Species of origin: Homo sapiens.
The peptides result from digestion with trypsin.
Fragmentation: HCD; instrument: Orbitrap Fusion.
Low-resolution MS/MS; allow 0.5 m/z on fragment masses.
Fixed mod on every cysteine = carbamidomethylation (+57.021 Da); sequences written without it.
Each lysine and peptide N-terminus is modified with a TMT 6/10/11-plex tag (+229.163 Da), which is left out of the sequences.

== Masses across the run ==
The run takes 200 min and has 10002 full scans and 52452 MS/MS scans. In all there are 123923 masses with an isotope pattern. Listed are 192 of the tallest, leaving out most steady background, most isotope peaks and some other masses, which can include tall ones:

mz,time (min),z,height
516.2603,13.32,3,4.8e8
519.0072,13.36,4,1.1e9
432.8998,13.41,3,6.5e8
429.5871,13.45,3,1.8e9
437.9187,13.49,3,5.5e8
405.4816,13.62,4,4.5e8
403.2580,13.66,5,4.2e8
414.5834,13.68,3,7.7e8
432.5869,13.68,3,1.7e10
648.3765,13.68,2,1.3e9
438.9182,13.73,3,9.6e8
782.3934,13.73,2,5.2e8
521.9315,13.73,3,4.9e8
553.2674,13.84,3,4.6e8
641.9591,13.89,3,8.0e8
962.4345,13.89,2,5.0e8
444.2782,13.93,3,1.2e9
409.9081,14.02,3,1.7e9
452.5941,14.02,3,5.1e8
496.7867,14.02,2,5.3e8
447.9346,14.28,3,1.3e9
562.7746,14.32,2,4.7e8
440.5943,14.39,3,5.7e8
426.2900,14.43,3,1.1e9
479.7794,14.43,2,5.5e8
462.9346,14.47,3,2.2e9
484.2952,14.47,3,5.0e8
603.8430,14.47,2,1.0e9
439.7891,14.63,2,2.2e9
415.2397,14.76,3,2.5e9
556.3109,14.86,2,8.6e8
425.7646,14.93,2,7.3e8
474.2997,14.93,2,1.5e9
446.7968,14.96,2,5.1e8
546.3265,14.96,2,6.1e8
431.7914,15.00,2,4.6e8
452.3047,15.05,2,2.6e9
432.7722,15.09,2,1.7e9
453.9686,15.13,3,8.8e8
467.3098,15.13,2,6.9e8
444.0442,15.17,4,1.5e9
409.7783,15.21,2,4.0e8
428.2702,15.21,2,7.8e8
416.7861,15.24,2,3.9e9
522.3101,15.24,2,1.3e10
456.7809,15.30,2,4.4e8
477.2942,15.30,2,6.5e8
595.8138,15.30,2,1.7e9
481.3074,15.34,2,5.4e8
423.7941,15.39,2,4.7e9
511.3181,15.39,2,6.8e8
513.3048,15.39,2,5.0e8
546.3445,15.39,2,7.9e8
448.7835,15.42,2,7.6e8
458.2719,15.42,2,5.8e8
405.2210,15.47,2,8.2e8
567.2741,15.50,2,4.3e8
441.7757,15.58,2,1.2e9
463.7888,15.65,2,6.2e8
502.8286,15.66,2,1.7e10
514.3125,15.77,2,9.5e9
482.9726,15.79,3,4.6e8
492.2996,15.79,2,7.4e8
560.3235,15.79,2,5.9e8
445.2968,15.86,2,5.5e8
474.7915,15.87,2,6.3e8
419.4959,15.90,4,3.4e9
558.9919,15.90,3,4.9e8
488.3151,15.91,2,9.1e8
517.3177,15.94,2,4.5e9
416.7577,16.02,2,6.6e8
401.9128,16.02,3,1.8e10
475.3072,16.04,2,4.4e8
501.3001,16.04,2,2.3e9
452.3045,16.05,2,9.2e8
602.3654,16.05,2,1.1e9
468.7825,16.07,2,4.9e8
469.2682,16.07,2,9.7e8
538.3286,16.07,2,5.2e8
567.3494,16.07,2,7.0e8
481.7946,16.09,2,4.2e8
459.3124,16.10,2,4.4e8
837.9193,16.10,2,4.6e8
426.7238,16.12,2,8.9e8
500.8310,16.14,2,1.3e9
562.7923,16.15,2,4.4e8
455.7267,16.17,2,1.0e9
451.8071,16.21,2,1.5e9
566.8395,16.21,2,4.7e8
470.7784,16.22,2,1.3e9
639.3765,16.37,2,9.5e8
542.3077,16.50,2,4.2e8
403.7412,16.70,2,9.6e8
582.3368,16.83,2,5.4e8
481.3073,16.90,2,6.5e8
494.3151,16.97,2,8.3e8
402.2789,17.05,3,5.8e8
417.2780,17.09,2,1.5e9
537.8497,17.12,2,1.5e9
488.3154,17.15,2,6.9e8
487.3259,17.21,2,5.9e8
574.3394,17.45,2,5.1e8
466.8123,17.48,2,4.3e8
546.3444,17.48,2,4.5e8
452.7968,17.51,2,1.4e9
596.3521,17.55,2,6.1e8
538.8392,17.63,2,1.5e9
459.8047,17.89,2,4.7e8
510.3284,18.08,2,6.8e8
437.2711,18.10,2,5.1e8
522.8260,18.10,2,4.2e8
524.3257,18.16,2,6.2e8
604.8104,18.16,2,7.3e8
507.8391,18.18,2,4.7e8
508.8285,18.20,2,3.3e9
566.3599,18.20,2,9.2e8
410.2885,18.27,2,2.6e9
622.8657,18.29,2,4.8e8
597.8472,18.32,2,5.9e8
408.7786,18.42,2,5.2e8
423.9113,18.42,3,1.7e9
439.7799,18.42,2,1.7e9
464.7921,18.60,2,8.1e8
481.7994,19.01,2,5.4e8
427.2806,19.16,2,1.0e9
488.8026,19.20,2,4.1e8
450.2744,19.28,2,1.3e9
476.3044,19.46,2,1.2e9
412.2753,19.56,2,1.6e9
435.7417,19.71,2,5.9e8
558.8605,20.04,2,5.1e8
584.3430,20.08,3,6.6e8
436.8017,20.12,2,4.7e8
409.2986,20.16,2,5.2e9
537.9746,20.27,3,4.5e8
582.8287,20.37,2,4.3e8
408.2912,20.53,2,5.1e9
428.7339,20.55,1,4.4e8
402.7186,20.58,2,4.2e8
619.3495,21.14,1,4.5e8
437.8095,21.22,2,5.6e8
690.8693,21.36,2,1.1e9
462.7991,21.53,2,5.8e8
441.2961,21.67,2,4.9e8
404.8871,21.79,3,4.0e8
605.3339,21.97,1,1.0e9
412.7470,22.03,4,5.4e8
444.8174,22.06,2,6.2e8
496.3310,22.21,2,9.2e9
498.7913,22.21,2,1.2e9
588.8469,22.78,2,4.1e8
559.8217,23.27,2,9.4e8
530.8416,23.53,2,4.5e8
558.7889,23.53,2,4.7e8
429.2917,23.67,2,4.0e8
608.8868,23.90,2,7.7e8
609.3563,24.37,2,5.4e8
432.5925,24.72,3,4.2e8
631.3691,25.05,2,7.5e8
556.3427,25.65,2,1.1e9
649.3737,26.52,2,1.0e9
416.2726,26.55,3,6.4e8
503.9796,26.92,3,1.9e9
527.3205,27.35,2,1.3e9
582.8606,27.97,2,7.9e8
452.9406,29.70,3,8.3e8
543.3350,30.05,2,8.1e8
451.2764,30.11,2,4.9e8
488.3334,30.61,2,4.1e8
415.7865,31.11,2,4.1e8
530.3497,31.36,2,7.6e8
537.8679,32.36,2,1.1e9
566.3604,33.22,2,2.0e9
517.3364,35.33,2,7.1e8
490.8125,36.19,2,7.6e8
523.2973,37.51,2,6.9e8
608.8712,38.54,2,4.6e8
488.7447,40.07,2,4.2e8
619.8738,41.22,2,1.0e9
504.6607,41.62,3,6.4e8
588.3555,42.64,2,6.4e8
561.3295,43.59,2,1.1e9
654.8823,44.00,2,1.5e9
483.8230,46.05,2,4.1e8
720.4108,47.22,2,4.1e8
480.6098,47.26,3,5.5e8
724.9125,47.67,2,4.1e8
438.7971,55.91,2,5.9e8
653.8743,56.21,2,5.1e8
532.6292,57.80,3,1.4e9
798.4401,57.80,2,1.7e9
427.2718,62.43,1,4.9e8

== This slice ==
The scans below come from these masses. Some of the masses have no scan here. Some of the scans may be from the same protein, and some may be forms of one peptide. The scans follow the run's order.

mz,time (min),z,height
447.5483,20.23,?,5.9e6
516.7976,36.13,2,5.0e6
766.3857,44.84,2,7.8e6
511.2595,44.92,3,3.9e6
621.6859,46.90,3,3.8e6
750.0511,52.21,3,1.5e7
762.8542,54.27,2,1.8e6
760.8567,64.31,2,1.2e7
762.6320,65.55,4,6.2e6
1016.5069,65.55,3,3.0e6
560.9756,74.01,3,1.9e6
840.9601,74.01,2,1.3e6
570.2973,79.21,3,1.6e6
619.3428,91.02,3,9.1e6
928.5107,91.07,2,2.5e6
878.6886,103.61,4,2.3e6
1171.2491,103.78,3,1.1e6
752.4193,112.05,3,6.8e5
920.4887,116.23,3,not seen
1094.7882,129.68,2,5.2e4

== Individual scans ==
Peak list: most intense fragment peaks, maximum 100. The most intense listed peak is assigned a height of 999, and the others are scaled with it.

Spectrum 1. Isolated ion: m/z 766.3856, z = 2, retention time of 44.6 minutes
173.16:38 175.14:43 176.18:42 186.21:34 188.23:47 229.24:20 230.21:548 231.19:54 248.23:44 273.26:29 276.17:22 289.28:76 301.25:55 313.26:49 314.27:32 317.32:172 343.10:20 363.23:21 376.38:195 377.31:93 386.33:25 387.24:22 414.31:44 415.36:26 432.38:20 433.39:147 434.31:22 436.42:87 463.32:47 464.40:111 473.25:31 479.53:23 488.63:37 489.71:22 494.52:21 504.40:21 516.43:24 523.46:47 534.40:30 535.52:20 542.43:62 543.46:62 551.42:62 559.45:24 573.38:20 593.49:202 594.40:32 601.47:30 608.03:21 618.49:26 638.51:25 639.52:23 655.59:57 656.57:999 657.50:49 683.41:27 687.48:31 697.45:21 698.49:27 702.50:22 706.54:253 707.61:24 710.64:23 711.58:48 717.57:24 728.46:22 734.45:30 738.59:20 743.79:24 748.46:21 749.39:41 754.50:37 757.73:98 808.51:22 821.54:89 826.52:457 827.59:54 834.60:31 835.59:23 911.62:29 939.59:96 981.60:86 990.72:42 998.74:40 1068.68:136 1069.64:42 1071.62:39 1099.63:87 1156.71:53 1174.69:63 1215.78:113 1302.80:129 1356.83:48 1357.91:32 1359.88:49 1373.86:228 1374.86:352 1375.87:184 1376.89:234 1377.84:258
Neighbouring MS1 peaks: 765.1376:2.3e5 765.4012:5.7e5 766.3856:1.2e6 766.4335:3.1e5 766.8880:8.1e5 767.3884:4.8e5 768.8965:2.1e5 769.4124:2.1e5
Peptide call: SFSCDICGK - 99%
Assignments: a1 (289.28) | b1 (317.32) | y1 (376.38) | y2 (433.39) | y2 13C (434.31) | a2 (436.42) | b2 (464.40) | a3 (523.46) | b3 (551.42) | y3 (593.49) | y3 13C (594.40) | a4 (683.41) | y4 (706.54) | y4 13C (707.61) | b4 (711.58) | p-H2O++ (757.73) | b5-H2O (808.51) | y5 (821.54) | b5 (826.52) | b5 13C (827.59) | b6 (939.59) | y6 (981.60) | y7 (1068.68) | y7 13C (1069.64) | a7 (1071.62) | b7 (1099.63) | b8 (1156.71) | y8 (1215.78)

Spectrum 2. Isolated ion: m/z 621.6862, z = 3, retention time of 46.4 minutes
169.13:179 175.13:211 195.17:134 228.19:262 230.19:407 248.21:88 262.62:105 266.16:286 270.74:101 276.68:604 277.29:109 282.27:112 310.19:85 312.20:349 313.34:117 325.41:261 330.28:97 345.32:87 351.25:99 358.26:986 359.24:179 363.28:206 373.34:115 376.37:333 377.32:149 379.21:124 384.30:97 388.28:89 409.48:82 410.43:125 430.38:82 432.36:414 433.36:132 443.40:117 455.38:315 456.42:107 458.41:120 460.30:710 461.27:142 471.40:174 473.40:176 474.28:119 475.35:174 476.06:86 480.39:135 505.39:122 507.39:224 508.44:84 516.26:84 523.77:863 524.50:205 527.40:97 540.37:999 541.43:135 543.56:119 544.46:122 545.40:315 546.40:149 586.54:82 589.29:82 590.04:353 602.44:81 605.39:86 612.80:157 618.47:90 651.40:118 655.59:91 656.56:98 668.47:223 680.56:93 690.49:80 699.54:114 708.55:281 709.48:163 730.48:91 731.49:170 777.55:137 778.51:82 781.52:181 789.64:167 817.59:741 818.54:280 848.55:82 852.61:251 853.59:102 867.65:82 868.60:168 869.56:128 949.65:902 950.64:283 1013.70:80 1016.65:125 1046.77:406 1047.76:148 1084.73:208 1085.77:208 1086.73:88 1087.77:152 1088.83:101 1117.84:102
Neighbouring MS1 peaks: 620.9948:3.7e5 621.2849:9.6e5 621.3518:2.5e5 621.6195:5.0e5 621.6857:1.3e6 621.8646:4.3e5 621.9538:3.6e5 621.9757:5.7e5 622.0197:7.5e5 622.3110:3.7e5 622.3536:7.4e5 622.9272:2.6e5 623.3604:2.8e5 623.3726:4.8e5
Peptide call: QPPPPAPPALQPPNGR - 99%
Assignments: y1 (175.13) | b1 (358.26) | b1 13C (359.24) | y4 (443.40) | b2 (455.38) | b2 13C (456.42) | y9++ (475.35) | y10++ (523.77) | y5 (540.37) | y5 13C (541.43) | y6-NH3 (651.40) | y13++ (656.56) | y6 (668.47) | y7 (781.52) | b6 (817.59) | b6 13C (818.54) | y8 (852.61) | y8 13C (853.59) | y9 (949.65) | y9 13C (950.64) | y10 (1046.77) | y10 13C (1047.76)

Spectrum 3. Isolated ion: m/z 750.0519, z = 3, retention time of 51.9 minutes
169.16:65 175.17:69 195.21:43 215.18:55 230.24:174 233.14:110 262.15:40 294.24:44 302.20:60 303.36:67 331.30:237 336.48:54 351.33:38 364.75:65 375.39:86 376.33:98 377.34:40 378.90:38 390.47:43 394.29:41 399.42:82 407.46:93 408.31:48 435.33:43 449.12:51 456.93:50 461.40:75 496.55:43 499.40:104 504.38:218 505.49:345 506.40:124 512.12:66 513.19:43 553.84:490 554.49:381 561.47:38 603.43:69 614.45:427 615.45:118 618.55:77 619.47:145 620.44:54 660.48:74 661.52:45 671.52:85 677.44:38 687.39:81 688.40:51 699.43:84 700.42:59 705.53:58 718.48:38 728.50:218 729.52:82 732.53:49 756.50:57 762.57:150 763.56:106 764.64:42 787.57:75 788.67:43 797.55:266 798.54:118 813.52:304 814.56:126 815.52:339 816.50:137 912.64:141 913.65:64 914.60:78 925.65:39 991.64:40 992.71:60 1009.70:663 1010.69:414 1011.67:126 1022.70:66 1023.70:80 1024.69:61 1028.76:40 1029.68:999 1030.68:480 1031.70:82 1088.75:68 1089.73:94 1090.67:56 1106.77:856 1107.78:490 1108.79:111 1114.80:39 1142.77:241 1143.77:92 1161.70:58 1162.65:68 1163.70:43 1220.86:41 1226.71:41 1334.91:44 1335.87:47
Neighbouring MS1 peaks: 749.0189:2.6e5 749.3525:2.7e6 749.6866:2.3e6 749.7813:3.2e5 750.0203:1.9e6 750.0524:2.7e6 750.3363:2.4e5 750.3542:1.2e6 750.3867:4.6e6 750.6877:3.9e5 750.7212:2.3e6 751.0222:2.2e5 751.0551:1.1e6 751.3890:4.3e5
Peptide call: TPADGGSVDLPPVGHDELSR - 99%
Assignments: y1 (175.17) | a1 (303.36) | b1 (331.30) | y3 (375.39) | y7++ or y11+++ (407.46) | b3 (499.40) | y4 (504.38) | y9++ (505.49) | y10++ (553.84) | b4 (614.45) | b4 13C (615.45) | y5 (619.47) | b5 (671.52) | b13++ (718.48) | b6 (728.50) | b6 13C (729.52) | y6 (756.50) | a7 (787.57) | b7-H2O (797.55) | b7-H2O 13C (798.54) | y7 (813.52) | y7 13C (814.56) | b7 or b15++ (815.52) | y8 (912.64) | y8 13C (913.65) | b8 (914.60) | y9-H2O (991.64) | y9 (1009.70) | y9 13C (1010.69) | b9 (1029.68) | b9 13C (1030.68) | y10 (1106.77) | y10 13C (1107.78) | b10 (1142.77) | b10 13C (1143.77) | y12 (1334.91)

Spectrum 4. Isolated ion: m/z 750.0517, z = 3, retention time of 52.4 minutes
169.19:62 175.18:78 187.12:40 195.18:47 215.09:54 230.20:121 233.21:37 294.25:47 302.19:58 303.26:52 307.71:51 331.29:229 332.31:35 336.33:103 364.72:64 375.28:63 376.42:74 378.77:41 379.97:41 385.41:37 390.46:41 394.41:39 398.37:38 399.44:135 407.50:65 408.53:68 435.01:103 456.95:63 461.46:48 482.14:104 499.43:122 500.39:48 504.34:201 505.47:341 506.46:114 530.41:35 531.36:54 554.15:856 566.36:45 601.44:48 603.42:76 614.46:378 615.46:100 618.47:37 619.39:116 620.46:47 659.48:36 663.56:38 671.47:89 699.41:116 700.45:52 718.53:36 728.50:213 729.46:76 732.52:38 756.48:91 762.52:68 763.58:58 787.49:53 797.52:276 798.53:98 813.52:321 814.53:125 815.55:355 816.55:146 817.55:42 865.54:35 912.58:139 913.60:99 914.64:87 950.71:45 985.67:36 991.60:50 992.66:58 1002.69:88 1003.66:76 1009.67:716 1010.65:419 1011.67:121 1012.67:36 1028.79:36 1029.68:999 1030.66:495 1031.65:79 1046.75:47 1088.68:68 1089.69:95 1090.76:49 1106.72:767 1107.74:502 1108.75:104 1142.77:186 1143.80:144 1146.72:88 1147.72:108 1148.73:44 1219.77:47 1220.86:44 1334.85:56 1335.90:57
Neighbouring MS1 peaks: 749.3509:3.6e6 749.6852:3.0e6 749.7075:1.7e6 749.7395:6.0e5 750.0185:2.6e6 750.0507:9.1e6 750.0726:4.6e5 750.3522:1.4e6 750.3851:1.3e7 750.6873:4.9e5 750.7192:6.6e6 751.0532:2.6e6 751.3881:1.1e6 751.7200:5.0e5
Same precursor as scan 3. The peaks in common include scan 3's y6, y7, y8, y9, y9++, y10, y10++ and y12.
Peptide call: TPADGGSVDLPPVGHDELSR - 99%
Assignments: y1 (175.18) | b1 (331.29) | b5++ (336.33) | y3 (375.28) | y6++ (378.77) | b3 (499.43) | b3 13C (500.39) | y4 (504.34) | y9++ (505.47) | y10++ (554.15) | b4 (614.46) | b4 13C (615.46) | y5 (619.39) | b5 (671.47) | b13++ (718.53) | b6 (728.50) | b6 13C (729.46) | y6 (756.48) | b7-H2O (797.52) | b7-H2O 13C (798.53) | y7 (813.52) | y7 13C (814.53) | b7 or b15++ (815.55) | y8 (912.58) | y8 13C (913.60) | y9-H2O (991.60) | y9 (1009.67) | y9 13C (1010.65) | b9 (1029.68) | b9 13C (1030.66) | y10-H2O (1088.68) | y10-NH3 (1089.69) | y10-NH3 13C (1090.76) | y10 (1106.72) | y10 13C (1107.74) | b10 (1142.77) | b10 13C (1143.80) | y11 (1219.77) | y11 13C (1220.86) | y12 (1334.85) | y12 13C (1335.90)

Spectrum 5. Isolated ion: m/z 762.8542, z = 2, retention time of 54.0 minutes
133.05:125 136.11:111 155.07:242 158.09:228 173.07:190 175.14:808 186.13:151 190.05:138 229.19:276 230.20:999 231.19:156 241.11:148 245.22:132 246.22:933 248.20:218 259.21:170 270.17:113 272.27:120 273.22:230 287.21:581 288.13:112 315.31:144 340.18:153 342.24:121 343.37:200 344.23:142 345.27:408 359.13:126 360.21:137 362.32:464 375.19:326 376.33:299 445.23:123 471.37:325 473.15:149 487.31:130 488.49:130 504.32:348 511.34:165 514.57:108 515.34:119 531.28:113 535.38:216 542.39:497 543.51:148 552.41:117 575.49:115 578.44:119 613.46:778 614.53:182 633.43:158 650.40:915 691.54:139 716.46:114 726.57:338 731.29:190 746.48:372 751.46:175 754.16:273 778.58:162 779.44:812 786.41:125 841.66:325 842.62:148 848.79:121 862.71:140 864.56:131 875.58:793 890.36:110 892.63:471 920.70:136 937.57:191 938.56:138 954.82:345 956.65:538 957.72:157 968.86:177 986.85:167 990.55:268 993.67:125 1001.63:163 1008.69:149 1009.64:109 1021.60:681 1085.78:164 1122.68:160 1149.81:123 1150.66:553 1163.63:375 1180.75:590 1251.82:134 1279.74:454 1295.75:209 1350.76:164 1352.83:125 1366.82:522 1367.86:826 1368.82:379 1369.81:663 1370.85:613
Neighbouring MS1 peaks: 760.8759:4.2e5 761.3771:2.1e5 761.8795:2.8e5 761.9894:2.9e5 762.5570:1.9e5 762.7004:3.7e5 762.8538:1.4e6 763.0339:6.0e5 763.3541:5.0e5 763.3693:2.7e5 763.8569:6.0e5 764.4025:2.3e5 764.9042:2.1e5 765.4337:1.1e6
Peptide call: DW(kyn)DELEEEAR - 90%
Assignments: y1 (175.14) | y2-NH3 (229.19) | y2 (246.22) | b1 (345.27) | y3 (375.19) | y4 (504.32) | b2 (535.38) | y5 (633.43) | b3 (650.40) | y6 (746.48) | a4 (751.46) | p-H2O++ (754.16) | b4 (779.44) | a5 (864.56) | y7 (875.58) | b5 (892.63) | y8 (990.55) | b6 (1021.60) | b7 (1150.66) | y9 (1180.75) | b8 (1279.74) | b9 (1350.76)

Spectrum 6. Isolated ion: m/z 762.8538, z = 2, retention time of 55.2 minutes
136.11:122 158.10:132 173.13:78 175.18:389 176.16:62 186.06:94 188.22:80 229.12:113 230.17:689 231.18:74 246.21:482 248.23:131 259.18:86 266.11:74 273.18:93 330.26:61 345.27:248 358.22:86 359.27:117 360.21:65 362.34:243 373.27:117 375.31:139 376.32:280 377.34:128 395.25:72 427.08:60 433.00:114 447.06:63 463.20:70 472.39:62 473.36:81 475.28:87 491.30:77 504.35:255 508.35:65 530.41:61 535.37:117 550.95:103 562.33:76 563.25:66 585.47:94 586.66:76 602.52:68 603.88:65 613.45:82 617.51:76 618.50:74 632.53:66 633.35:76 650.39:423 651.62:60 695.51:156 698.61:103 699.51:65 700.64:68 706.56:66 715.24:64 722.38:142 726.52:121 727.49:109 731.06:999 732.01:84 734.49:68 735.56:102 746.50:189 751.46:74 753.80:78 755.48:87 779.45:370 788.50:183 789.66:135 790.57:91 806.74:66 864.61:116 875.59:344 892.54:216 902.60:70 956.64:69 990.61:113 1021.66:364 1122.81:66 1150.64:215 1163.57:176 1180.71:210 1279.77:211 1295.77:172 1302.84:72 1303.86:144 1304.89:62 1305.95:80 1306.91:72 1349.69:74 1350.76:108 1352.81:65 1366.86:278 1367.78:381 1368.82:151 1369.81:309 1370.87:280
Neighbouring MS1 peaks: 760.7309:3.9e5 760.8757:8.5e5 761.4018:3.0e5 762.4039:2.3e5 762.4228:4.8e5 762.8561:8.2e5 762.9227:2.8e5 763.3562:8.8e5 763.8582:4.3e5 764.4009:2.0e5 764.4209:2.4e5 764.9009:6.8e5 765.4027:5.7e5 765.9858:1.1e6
The same precursor as scan 5. Shared peaks include that scan's y2, y3, y4, y5, y6, y7, y8 and y9.
Peptide call: DW(kyn)DELEEEAR - 90%
Assignments: y1-NH3 (158.10) | y1 (175.18) | y2 (246.21) | b1 (345.27) | y3-NH3 (358.22) | y3 (375.31) | y4 (504.35) | b2 (535.37) | b3-H2O (632.53) | y5 (633.35) | b3 (650.39) | y6 (746.50) | a4 (751.46) | b4 (779.45) | y7 (875.59) | b5 (892.54) | y8 (990.61) | b6 (1021.66) | b7 (1150.64) | y9-NH3 (1163.57) | y9 (1180.71) | b8 (1279.77) | b9 (1350.76)

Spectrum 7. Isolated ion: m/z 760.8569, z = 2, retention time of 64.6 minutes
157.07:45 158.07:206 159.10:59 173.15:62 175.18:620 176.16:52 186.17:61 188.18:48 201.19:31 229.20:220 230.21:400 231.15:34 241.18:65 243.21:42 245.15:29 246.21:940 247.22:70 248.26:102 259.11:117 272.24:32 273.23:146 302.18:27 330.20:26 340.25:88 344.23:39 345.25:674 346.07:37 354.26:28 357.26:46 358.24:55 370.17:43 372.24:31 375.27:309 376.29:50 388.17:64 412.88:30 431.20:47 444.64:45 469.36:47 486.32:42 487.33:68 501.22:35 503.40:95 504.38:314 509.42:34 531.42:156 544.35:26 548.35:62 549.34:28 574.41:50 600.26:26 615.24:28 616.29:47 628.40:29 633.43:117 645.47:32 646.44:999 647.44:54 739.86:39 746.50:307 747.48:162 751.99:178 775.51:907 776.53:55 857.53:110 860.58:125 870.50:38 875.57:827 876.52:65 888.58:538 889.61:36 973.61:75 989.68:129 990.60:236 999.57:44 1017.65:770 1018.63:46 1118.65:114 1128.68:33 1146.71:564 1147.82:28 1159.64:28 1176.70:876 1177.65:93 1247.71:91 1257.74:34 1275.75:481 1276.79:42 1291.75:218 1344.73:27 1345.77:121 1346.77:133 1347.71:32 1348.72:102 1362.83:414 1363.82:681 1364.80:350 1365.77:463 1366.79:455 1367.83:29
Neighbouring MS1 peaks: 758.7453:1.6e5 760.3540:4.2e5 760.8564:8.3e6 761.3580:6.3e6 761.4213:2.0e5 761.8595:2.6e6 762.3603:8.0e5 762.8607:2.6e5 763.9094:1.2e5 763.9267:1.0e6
Against scan 6, the neutral mass is about 3.99 Da lighter. Recurring here: scan 6's y1, y2, y3, y4, y5, y6, y7 and y8. Shifted by that mass: scan 6's b2 to 531.42, b3 to 646.44, b4 to 775.51, b5 to 888.58, b6 to 1017.65.
Peptide call: DWDELEEEAR - 99%
Assignments: y1 (175.18) | y2-NH3 (229.20) | y2 (246.21) | b1 (345.25) | y3-H2O (357.26) | y3-NH3 (358.24) | y3 (375.27) | y3 13C (376.29) | y4-H2O (486.32) | a2 (503.40) | y4 (504.38) | b2 (531.42) | b3-H2O (628.40) | y5 (633.43) | b3 (646.44) | b3 13C (647.44) | y6 (746.50) | p-H2O++ (751.99) | b4 (775.51) | b4 13C (776.53) | y7-H2O (857.53) | a5 (860.58) | b5-H2O (870.50) | y7 (875.57) | y7 13C (876.52) | b5 (888.58) | b5 13C (889.61) | y8-NH3 (973.61) | a6 (989.68) | y8 (990.60) | b6-H2O (999.57) | b6 (1017.65) | b6 13C (1018.63) | a7 (1118.65) | b7-H2O (1128.68) | b7 (1146.71) | b7 13C (1147.82) | y9-NH3 (1159.64) | y9 (1176.70) | y9 13C (1177.65) | a8 (1247.71) | b8-H2O (1257.74) | b8 (1275.75) | b8 13C (1276.79) | b9 (1346.77) | b9 13C (1347.71)

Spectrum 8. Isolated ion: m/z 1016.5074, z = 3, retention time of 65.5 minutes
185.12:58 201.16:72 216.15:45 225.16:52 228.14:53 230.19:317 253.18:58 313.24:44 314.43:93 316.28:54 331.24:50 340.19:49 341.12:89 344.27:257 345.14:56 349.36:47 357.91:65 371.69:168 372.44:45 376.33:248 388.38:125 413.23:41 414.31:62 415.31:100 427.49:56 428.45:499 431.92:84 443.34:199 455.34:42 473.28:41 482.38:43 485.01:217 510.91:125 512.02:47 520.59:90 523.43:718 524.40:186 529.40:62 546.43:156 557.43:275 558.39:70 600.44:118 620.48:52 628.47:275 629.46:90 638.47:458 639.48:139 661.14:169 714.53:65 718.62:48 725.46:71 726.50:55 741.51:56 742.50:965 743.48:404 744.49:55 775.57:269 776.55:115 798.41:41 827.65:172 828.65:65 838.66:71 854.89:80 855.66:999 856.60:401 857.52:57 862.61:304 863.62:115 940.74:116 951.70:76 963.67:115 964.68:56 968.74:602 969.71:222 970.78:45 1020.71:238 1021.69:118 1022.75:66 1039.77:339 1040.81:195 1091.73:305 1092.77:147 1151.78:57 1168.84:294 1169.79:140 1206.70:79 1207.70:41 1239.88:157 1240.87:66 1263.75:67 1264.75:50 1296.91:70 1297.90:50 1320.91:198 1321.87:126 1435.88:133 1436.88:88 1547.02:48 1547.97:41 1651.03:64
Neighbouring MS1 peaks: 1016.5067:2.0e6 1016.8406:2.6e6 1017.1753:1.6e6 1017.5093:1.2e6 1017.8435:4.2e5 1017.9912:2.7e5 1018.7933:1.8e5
Peptide call: NVNANLLAEAGTSQDGGDAGTSHDFK - 99%
Assignments: a1 (316.28) | b1 (344.27) | y1 (376.33) | y4++ (388.38) | b6++ (428.45) | y5++ (431.92) | b2 (443.34) | y6++ (482.38) | b7++ (485.01) | y7++ (510.91) | b8++ (520.59) | y2 (523.43) | y2 13C (524.40) | a3 (529.40) | y8++ (546.43) | b3 (557.43) | b3 13C (558.39) | b4 (628.47) | b4 13C (629.46) | y3 (638.47) | y3 13C (639.48) | y11++ (661.14) | a5 (714.53) | y12++ (718.62) | b5-NH3 (725.46) | b5 (742.50) | b5 13C (743.48) | y4 (775.57) | y4 13C (776.55) | a6 (827.65) | b6-NH3 (838.66) | b6 (855.66) | b6 13C (856.60) | y5 (862.61) | y5 13C (863.62) | y17++ or a7 (940.74) | b7-NH3 (951.70) | y6 (963.67) | y6 13C (964.68) | b7 (968.74) | b7 13C (969.71) | y7 (1020.71) | b8 (1039.77) | y8 (1091.73) | y8 13C (1092.77) | b9-NH3 (1151.78) | b9 (1168.84) | b9 13C (1169.79) | y9 (1206.70) | y9 13C (1207.70) | b10 (1239.88) | b10 13C (1240.87) | y10 (1263.75) | y10 13C (1264.75) | b11 (1296.91) | b11 13C (1297.90) | y11 (1320.91) | y11 13C (1321.87) | y12 (1435.88) | y12 13C (1436.88) | y14 (1651.03)

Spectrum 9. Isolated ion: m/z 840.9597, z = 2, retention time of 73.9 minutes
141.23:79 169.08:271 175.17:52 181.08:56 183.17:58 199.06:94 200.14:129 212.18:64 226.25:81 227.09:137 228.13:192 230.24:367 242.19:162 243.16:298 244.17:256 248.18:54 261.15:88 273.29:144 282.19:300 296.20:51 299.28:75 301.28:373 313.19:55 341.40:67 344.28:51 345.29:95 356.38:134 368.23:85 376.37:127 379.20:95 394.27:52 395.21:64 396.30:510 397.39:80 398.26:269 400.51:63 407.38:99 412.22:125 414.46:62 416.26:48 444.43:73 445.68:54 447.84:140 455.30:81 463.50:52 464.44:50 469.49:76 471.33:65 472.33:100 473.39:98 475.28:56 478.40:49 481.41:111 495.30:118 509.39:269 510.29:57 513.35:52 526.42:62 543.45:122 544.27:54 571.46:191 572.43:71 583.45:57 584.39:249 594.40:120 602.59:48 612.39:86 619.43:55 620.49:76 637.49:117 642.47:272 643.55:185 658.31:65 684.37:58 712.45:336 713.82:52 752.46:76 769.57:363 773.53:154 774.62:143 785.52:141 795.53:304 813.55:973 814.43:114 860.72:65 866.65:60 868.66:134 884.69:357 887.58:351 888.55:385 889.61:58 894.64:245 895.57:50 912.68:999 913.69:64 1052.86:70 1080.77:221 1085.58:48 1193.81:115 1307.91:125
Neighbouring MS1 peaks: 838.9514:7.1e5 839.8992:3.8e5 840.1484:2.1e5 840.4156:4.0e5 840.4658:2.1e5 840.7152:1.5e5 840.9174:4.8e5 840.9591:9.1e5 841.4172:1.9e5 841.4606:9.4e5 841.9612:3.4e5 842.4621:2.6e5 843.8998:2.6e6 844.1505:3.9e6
Peptide call: APGEQTVPALNLQN - 99%
Assignments: y2-H2O (243.16) | y2 (261.15) | a1 (273.29) | b1 (301.28) | b2 (398.26) | b3 (455.30) | y4-NH3 (471.33) | y5-H2O (583.45) | b4 (584.39) | b5 (712.45) | y7-NH3 (752.46) | y7 (769.57) | a6 (785.52) | b6-H2O (795.53) | b6 (813.55) | b6 13C (814.43) | y8 (868.66) | b7-H2O (894.64) | b7 (912.68) | b7 13C (913.69) | b9 (1080.77) | b10 (1193.81) | b11 (1307.91)

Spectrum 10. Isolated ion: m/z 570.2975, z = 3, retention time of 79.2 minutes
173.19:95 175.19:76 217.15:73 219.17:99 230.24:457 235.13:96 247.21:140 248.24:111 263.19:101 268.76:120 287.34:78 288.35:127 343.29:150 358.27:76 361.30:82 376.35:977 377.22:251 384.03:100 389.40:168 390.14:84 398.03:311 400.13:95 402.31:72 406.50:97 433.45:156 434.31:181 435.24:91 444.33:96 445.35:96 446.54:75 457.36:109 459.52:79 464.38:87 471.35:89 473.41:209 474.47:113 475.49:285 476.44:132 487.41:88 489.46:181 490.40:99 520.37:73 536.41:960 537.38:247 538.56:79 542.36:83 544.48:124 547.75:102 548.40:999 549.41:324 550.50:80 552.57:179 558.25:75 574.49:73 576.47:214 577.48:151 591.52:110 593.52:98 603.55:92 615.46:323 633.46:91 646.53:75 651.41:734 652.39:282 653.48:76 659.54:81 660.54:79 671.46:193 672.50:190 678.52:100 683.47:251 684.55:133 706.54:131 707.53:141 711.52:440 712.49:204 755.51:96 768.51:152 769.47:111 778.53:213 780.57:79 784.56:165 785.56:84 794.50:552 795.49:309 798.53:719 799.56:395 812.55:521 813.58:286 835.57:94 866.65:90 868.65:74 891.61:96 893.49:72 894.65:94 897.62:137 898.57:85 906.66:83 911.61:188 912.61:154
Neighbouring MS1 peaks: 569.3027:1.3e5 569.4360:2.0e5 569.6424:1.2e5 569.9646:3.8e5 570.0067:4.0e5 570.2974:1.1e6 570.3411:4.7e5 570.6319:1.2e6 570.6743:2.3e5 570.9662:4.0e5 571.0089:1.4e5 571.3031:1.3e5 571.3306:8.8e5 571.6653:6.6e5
Peptide call: GFNYTVFDCK - 99%
Assignments: b1 (287.34) | y1-H2O (358.27) | y1 (376.35) | y1 13C (377.22) | b5-H2O++ (398.03) | b2 (434.31) | a3 (520.37) | y2 (536.41) | y2 13C (537.38) | b3 (548.40) | b3 13C (549.41) | y3 (651.41) | y3 13C (652.39) | b4 (711.52) | b4 13C (712.49) | y4-H2O (780.57) | b5-H2O (794.50) | b5-H2O 13C (795.49) | y4 (798.53) | y4 13C (799.56) | b5 (812.55) | b5 13C (813.58) | b6-H2O (893.49) | y5 (897.62) | y5 13C (898.57) | b6 (911.61)

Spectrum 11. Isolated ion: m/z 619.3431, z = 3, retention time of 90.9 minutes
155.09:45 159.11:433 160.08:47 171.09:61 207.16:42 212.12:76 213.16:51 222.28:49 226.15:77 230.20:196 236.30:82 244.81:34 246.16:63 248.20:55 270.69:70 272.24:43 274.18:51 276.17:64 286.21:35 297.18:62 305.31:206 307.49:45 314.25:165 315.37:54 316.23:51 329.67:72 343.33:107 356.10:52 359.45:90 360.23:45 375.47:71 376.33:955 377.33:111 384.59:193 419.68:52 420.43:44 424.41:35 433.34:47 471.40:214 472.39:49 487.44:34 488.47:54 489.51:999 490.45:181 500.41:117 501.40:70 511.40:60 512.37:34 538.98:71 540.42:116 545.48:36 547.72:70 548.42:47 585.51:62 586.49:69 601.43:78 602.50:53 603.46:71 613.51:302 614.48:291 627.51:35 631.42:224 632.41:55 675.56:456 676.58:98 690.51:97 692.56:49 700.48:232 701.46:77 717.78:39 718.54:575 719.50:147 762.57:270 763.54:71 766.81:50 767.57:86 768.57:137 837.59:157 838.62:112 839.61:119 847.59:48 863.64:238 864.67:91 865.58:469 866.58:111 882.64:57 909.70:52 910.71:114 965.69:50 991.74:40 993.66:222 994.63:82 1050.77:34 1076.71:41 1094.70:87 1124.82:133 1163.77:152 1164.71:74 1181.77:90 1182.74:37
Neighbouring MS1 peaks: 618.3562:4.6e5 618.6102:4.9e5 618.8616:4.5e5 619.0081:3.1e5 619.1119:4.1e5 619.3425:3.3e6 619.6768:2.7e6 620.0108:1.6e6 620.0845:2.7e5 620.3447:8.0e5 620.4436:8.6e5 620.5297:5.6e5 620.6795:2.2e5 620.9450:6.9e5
Peptide call: LQCSFQTSWLK - 99%
Assignments: imm. W (159.11) | b2++ or y2-H2O++ (236.30) | b1 (343.33) | y1-NH3 (359.45) | y1 (376.33) | y1 13C (377.33) | b5++ (433.34) | b2 (471.40) | b2 13C (472.39) | y2 (489.51) | y2 13C (490.45) | a3 (603.46) | b3 (631.42) | b3 13C (632.41) | y3 (675.56) | y3 13C (676.58) | a4 (690.51) | b4-H2O (700.48) | b4 (718.54) | b4 13C (719.50) | y4 (762.57) | y4 13C (763.54) | b5-H2O (847.59) | y5 (863.64) | y5 13C (864.67) | b5 (865.58) | b5 13C (866.58) | y6 (991.74) | b6 (993.66) | b6 13C (994.63) | b7 (1094.70) | b8 (1181.77) | b8 13C (1182.74)

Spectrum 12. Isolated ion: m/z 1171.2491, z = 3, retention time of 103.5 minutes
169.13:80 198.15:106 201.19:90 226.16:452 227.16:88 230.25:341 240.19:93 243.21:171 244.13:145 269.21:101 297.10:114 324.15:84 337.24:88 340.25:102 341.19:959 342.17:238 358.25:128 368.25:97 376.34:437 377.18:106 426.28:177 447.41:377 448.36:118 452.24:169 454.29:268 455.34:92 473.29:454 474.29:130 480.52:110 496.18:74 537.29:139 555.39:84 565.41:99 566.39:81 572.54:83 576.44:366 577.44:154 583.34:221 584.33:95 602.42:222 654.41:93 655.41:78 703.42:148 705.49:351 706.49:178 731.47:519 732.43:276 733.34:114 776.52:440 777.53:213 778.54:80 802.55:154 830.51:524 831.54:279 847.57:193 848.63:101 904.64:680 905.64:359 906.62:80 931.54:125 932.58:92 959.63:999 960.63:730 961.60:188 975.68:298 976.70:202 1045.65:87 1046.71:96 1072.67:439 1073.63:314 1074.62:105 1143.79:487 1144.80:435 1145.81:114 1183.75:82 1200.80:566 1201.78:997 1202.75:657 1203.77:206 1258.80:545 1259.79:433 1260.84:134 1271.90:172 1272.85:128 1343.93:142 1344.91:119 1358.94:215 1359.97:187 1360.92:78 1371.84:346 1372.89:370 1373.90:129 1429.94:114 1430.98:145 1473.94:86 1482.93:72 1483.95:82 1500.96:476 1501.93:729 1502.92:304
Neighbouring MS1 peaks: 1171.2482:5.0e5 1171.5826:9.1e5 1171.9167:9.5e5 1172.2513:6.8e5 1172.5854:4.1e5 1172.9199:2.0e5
Peptide call: GADEEVELEGLEPQDLEASAGPAAGAAEEAK - 99%
Assignments: y1 (376.34) | y1 13C (377.18) | y2 (447.41) | y2 13C (448.36) | b3 (473.29) | b3 13C (474.29) | y10++ (572.54) | y3 (576.44) | y3 13C (577.44) | b4 (602.42) | y4 (705.49) | y4 13C (706.49) | b5 (731.47) | b5 13C (732.43) | y5 (776.52) | y5 13C (777.53) | a6 (802.55) | b6 (830.51) | b6 13C (831.54) | y6 (847.57) | y6 13C (848.63) | y7 (904.64) | y7 13C (905.64) | a7 (931.54) | b7 (959.63) | b7 13C (960.63) | y8 (975.68) | y8 13C (976.70) | y9 (1046.71) | b8 (1072.67) | b8 13C (1073.63) | y10 (1143.79) | y10 13C (1144.80) | y11-NH3 or b9-H2O (1183.75) | y11 (1200.80) | b9 (1201.78) | b9 13C (1202.75) | b10 (1258.80) | b10 13C (1259.79) | y12 (1271.90) | y12 13C (1272.85) | y13 (1358.94) | y13 13C (1359.97) | b11 (1371.84) | b11 13C (1372.89) | y14 (1429.94) | b12-H2O (1482.93) | b12-H2O 13C (1483.95) | b12 (1500.96)

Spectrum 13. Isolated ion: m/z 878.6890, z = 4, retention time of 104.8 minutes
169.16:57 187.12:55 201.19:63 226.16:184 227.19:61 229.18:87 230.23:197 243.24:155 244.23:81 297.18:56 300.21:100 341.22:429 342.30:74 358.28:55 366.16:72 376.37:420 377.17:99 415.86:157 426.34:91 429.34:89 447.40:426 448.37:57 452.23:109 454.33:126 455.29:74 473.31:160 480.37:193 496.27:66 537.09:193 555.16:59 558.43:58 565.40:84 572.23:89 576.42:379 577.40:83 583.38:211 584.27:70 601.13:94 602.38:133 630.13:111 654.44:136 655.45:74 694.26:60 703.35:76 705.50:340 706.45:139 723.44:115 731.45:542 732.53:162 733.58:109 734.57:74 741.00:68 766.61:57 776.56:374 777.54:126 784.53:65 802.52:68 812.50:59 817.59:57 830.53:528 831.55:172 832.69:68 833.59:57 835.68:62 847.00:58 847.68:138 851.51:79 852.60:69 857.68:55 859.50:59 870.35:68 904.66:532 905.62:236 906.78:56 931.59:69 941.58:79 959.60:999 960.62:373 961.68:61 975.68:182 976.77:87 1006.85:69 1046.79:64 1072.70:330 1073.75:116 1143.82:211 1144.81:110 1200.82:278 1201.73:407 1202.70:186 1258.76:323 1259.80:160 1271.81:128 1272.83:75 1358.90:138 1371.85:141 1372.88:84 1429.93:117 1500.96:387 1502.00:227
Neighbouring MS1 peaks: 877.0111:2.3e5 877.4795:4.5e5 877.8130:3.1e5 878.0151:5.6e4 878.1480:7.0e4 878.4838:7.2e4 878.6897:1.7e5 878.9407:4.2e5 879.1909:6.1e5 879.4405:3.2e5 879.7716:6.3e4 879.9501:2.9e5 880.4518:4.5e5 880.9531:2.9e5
Same neutral mass as scan 12, in a different charge state. The peaks in common include that scan's y7, y8, y9, y10, y11, y12, y13 and y14.
Peptide call: GADEEVELEGLEPQDLEASAGPAAGAAEEAK - 99%
Assignments: b2 (358.28) | y1 (376.37) | y1 13C (377.17) | y2 (447.40) | y2 13C (448.37) | b3 (473.31) | b7++ (480.37) | b8++ (537.09) | y3-H2O (558.43) | y3 (576.42) | y3 13C (577.40) | y11++ (601.13) | b4 (602.38) | b10++ (630.13) | y4 (705.50) | y4 13C (706.45) | b5 (731.45) | b5 13C (732.53) | y5 (776.56) | y5 13C (777.54) | a6 (802.52) | b6-H2O (812.50) | b6 (830.53) | b6 13C (831.55) | y6 (847.68) | y7 (904.66) | y7 13C (905.62) | a7 (931.59) | b7-H2O (941.58) | b7 (959.60) | b7 13C (960.62) | y8 (975.68) | y8 13C (976.77) | y19++ (1006.85) | y9 (1046.79) | b8 (1072.70) | b8 13C (1073.75) | y10 (1143.82) | y10 13C (1144.81) | y11 (1200.82) | b9 (1201.73) | b9 13C (1202.70) | b10 (1258.76) | b10 13C (1259.80) | y12 (1271.81) | y12 13C (1272.83) | y13 (1358.90) | b11 (1371.85) | b11 13C (1372.88) | y14 (1429.93) | b12 (1500.96) | b12 13C (1502.00)

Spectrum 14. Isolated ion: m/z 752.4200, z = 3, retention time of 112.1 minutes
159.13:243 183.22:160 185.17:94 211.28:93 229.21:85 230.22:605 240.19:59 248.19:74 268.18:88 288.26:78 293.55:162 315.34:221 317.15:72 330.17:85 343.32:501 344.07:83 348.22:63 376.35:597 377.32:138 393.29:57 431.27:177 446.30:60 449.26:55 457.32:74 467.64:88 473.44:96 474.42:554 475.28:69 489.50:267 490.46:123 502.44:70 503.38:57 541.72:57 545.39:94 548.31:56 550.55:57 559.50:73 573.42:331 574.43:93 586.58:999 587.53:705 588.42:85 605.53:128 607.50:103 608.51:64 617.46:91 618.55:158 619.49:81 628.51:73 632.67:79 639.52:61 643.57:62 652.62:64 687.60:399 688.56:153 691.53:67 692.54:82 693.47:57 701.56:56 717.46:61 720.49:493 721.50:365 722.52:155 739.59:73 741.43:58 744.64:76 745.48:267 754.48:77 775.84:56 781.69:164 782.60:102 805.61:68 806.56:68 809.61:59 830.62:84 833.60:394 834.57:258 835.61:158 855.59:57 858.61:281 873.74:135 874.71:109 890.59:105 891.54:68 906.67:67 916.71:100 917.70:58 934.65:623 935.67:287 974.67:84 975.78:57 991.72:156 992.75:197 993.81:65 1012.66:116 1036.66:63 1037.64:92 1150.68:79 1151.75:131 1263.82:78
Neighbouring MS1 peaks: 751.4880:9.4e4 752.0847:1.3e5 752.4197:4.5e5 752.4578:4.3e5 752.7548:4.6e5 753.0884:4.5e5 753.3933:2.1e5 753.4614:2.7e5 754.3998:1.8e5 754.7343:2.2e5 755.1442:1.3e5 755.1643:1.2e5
Peptide call: SANAFLTPSYTWTPLK - 99%
Assignments: imm. W (159.13) | y1 (376.35) | y1 13C (377.32) | a3 (474.42) | y2 (489.50) | b3 (502.44) | b4 (573.42) | b4 13C (574.43) | y3 (586.58) | y4 (687.60) | y4 13C (688.56) | b5 (720.49) | a6 (805.61) | b6 (833.60) | b6 13C (834.57) | y5-H2O (855.59) | y5 (873.74) | a7 (906.67) | b7-H2O (916.71) | b7 or y14++ (934.65) | y6 (974.67) | y6 13C (975.78) | b10-H2O (1263.82)

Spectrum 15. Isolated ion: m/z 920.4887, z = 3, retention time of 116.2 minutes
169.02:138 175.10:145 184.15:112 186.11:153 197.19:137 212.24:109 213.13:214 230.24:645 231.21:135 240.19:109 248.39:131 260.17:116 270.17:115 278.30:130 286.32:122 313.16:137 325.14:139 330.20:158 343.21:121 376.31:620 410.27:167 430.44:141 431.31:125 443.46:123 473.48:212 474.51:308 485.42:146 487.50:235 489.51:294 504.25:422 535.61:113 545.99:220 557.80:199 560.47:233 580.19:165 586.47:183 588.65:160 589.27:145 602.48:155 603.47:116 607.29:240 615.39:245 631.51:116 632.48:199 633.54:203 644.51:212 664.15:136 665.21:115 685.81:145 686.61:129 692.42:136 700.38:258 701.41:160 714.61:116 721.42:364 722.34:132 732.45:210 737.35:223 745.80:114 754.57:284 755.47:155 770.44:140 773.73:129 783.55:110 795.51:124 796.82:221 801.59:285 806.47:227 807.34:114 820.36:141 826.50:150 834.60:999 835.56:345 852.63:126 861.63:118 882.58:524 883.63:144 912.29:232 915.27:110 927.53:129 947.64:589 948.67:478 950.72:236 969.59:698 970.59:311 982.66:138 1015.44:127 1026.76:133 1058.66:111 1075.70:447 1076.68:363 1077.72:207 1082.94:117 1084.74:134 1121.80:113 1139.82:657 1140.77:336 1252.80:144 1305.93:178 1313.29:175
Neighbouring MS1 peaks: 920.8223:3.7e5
Peptide call: FDDGGLLQTETTLGLSSYQQK - 99%
Assignments: y1 (376.31) | b7++ or b2-H2O (474.51) | y2 (504.25) | b3 (607.29) | y3 (632.48) | b5 (721.42) | b5 13C (722.34) | b12++ (754.57) | y4 (795.51) | b6 (834.60) | b6 13C (835.56) | y5 (882.58) | y5 13C (883.63) | b7 (947.64) | y6 (969.59) | y6 13C (970.59) | b8-NH3 (1058.66) | b8 (1075.70) | b8 13C (1076.68) | y8 (1139.82) | y8 13C (1140.77) | y9 (1252.80)

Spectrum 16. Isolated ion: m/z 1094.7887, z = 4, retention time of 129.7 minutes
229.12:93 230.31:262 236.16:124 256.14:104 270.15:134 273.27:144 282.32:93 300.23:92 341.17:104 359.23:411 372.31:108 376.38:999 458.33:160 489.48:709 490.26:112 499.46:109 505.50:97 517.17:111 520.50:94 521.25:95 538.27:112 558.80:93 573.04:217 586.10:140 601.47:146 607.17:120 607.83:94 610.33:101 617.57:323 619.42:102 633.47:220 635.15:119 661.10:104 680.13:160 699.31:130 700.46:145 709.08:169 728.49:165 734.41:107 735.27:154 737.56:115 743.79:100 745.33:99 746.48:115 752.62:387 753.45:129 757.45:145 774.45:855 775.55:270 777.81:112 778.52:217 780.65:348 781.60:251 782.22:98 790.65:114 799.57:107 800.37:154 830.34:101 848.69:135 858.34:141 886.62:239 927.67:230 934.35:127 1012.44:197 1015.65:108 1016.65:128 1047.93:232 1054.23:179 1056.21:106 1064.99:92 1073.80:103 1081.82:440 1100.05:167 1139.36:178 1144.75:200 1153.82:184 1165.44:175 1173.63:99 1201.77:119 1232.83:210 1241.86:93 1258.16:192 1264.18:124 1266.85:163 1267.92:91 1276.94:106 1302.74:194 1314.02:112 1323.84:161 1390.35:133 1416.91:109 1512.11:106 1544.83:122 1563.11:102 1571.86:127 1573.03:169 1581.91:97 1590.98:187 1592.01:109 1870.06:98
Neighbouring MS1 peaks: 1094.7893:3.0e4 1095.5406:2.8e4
Peptide call: EPNGFPSDASANSSLLLEFQDENSNQSSVSDVYQLK isolated at M+1 - 85%
Assignments: b1 (359.23) | y1 (376.38) | y2 (489.48) | b4-NH3 (610.33) | y3 (617.57) | b13++ (752.62) | b5-NH3 (757.45) | b5 (774.45) | b5 13C (775.55) | y4 (780.65) | b8 (1073.80) | y7 (1081.82) | b9 (1144.75) | b11 (1302.74) | b24++ (1390.35) | b12 (1416.91) | y26++ (1573.03) | b14 (1590.98) | b14 13C (1592.01)

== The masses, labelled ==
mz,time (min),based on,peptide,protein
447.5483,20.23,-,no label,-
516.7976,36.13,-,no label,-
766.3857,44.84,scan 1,SFSCDICGK,ZBTB10
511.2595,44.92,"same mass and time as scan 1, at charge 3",SFSCDICGK,ZBTB10
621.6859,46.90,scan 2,QPPPPAPPALQPPNGR,ZBTB10
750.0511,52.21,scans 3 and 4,TPADGGSVDLPPVGHDELSR,ZBTB10
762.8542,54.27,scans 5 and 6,DW(kyn)DELEEEAR,SUPT16H
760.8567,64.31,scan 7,DWDELEEEAR,SUPT16H
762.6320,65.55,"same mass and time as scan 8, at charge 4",NVNANLLAEAGTSQDGGDAGTSHDFK,ZBTB10
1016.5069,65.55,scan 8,NVNANLLAEAGTSQDGGDAGTSHDFK,ZBTB10
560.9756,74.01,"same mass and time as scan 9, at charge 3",APGEQTVPALNLQN,SUPT16H
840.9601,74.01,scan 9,APGEQTVPALNLQN,SUPT16H
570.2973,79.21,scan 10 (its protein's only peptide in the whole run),GFNYTVFDCK,DNAAF10 (rests on one peptide)
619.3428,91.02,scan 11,LQCSFQTSWLK,ZBTB10
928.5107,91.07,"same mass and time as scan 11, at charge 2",LQCSFQTSWLK,ZBTB10
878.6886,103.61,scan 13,GADEEVELEGLEPQDLEASAGPAAGAAEEAK,ZBTB10
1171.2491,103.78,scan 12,GADEEVELEGLEPQDLEASAGPAAGAAEEAK,ZBTB10
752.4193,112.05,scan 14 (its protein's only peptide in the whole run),SANAFLTPSYTWTPLK,DLGAP5 (rests on one peptide)
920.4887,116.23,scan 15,FDDGGLLQTETTLGLSSYQQK,TMEM131
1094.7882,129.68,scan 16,EPNGFPSDASANSSLLLEFQDENSNQSSVSDVYQLK isolated at M+1,BCL7B

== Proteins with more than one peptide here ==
- Scans 1, 2, 3, 4, 8, 11, 12 and 13: 6 peptides of Zinc finger and BTB domain-containing protein 10 (ZBTB10, Q96DT7). These scans cover residues 46-92, 246-256, 278-297, 635-660 and 749-757 of its 871 residues.
- Scans 5, 6, 7 and 9: 2 peptides of FACT complex subunit SPT16 (SUPT16H, Q9Y5B9). These scans cover residues 607-620 and 989-998 of its 1047 residues.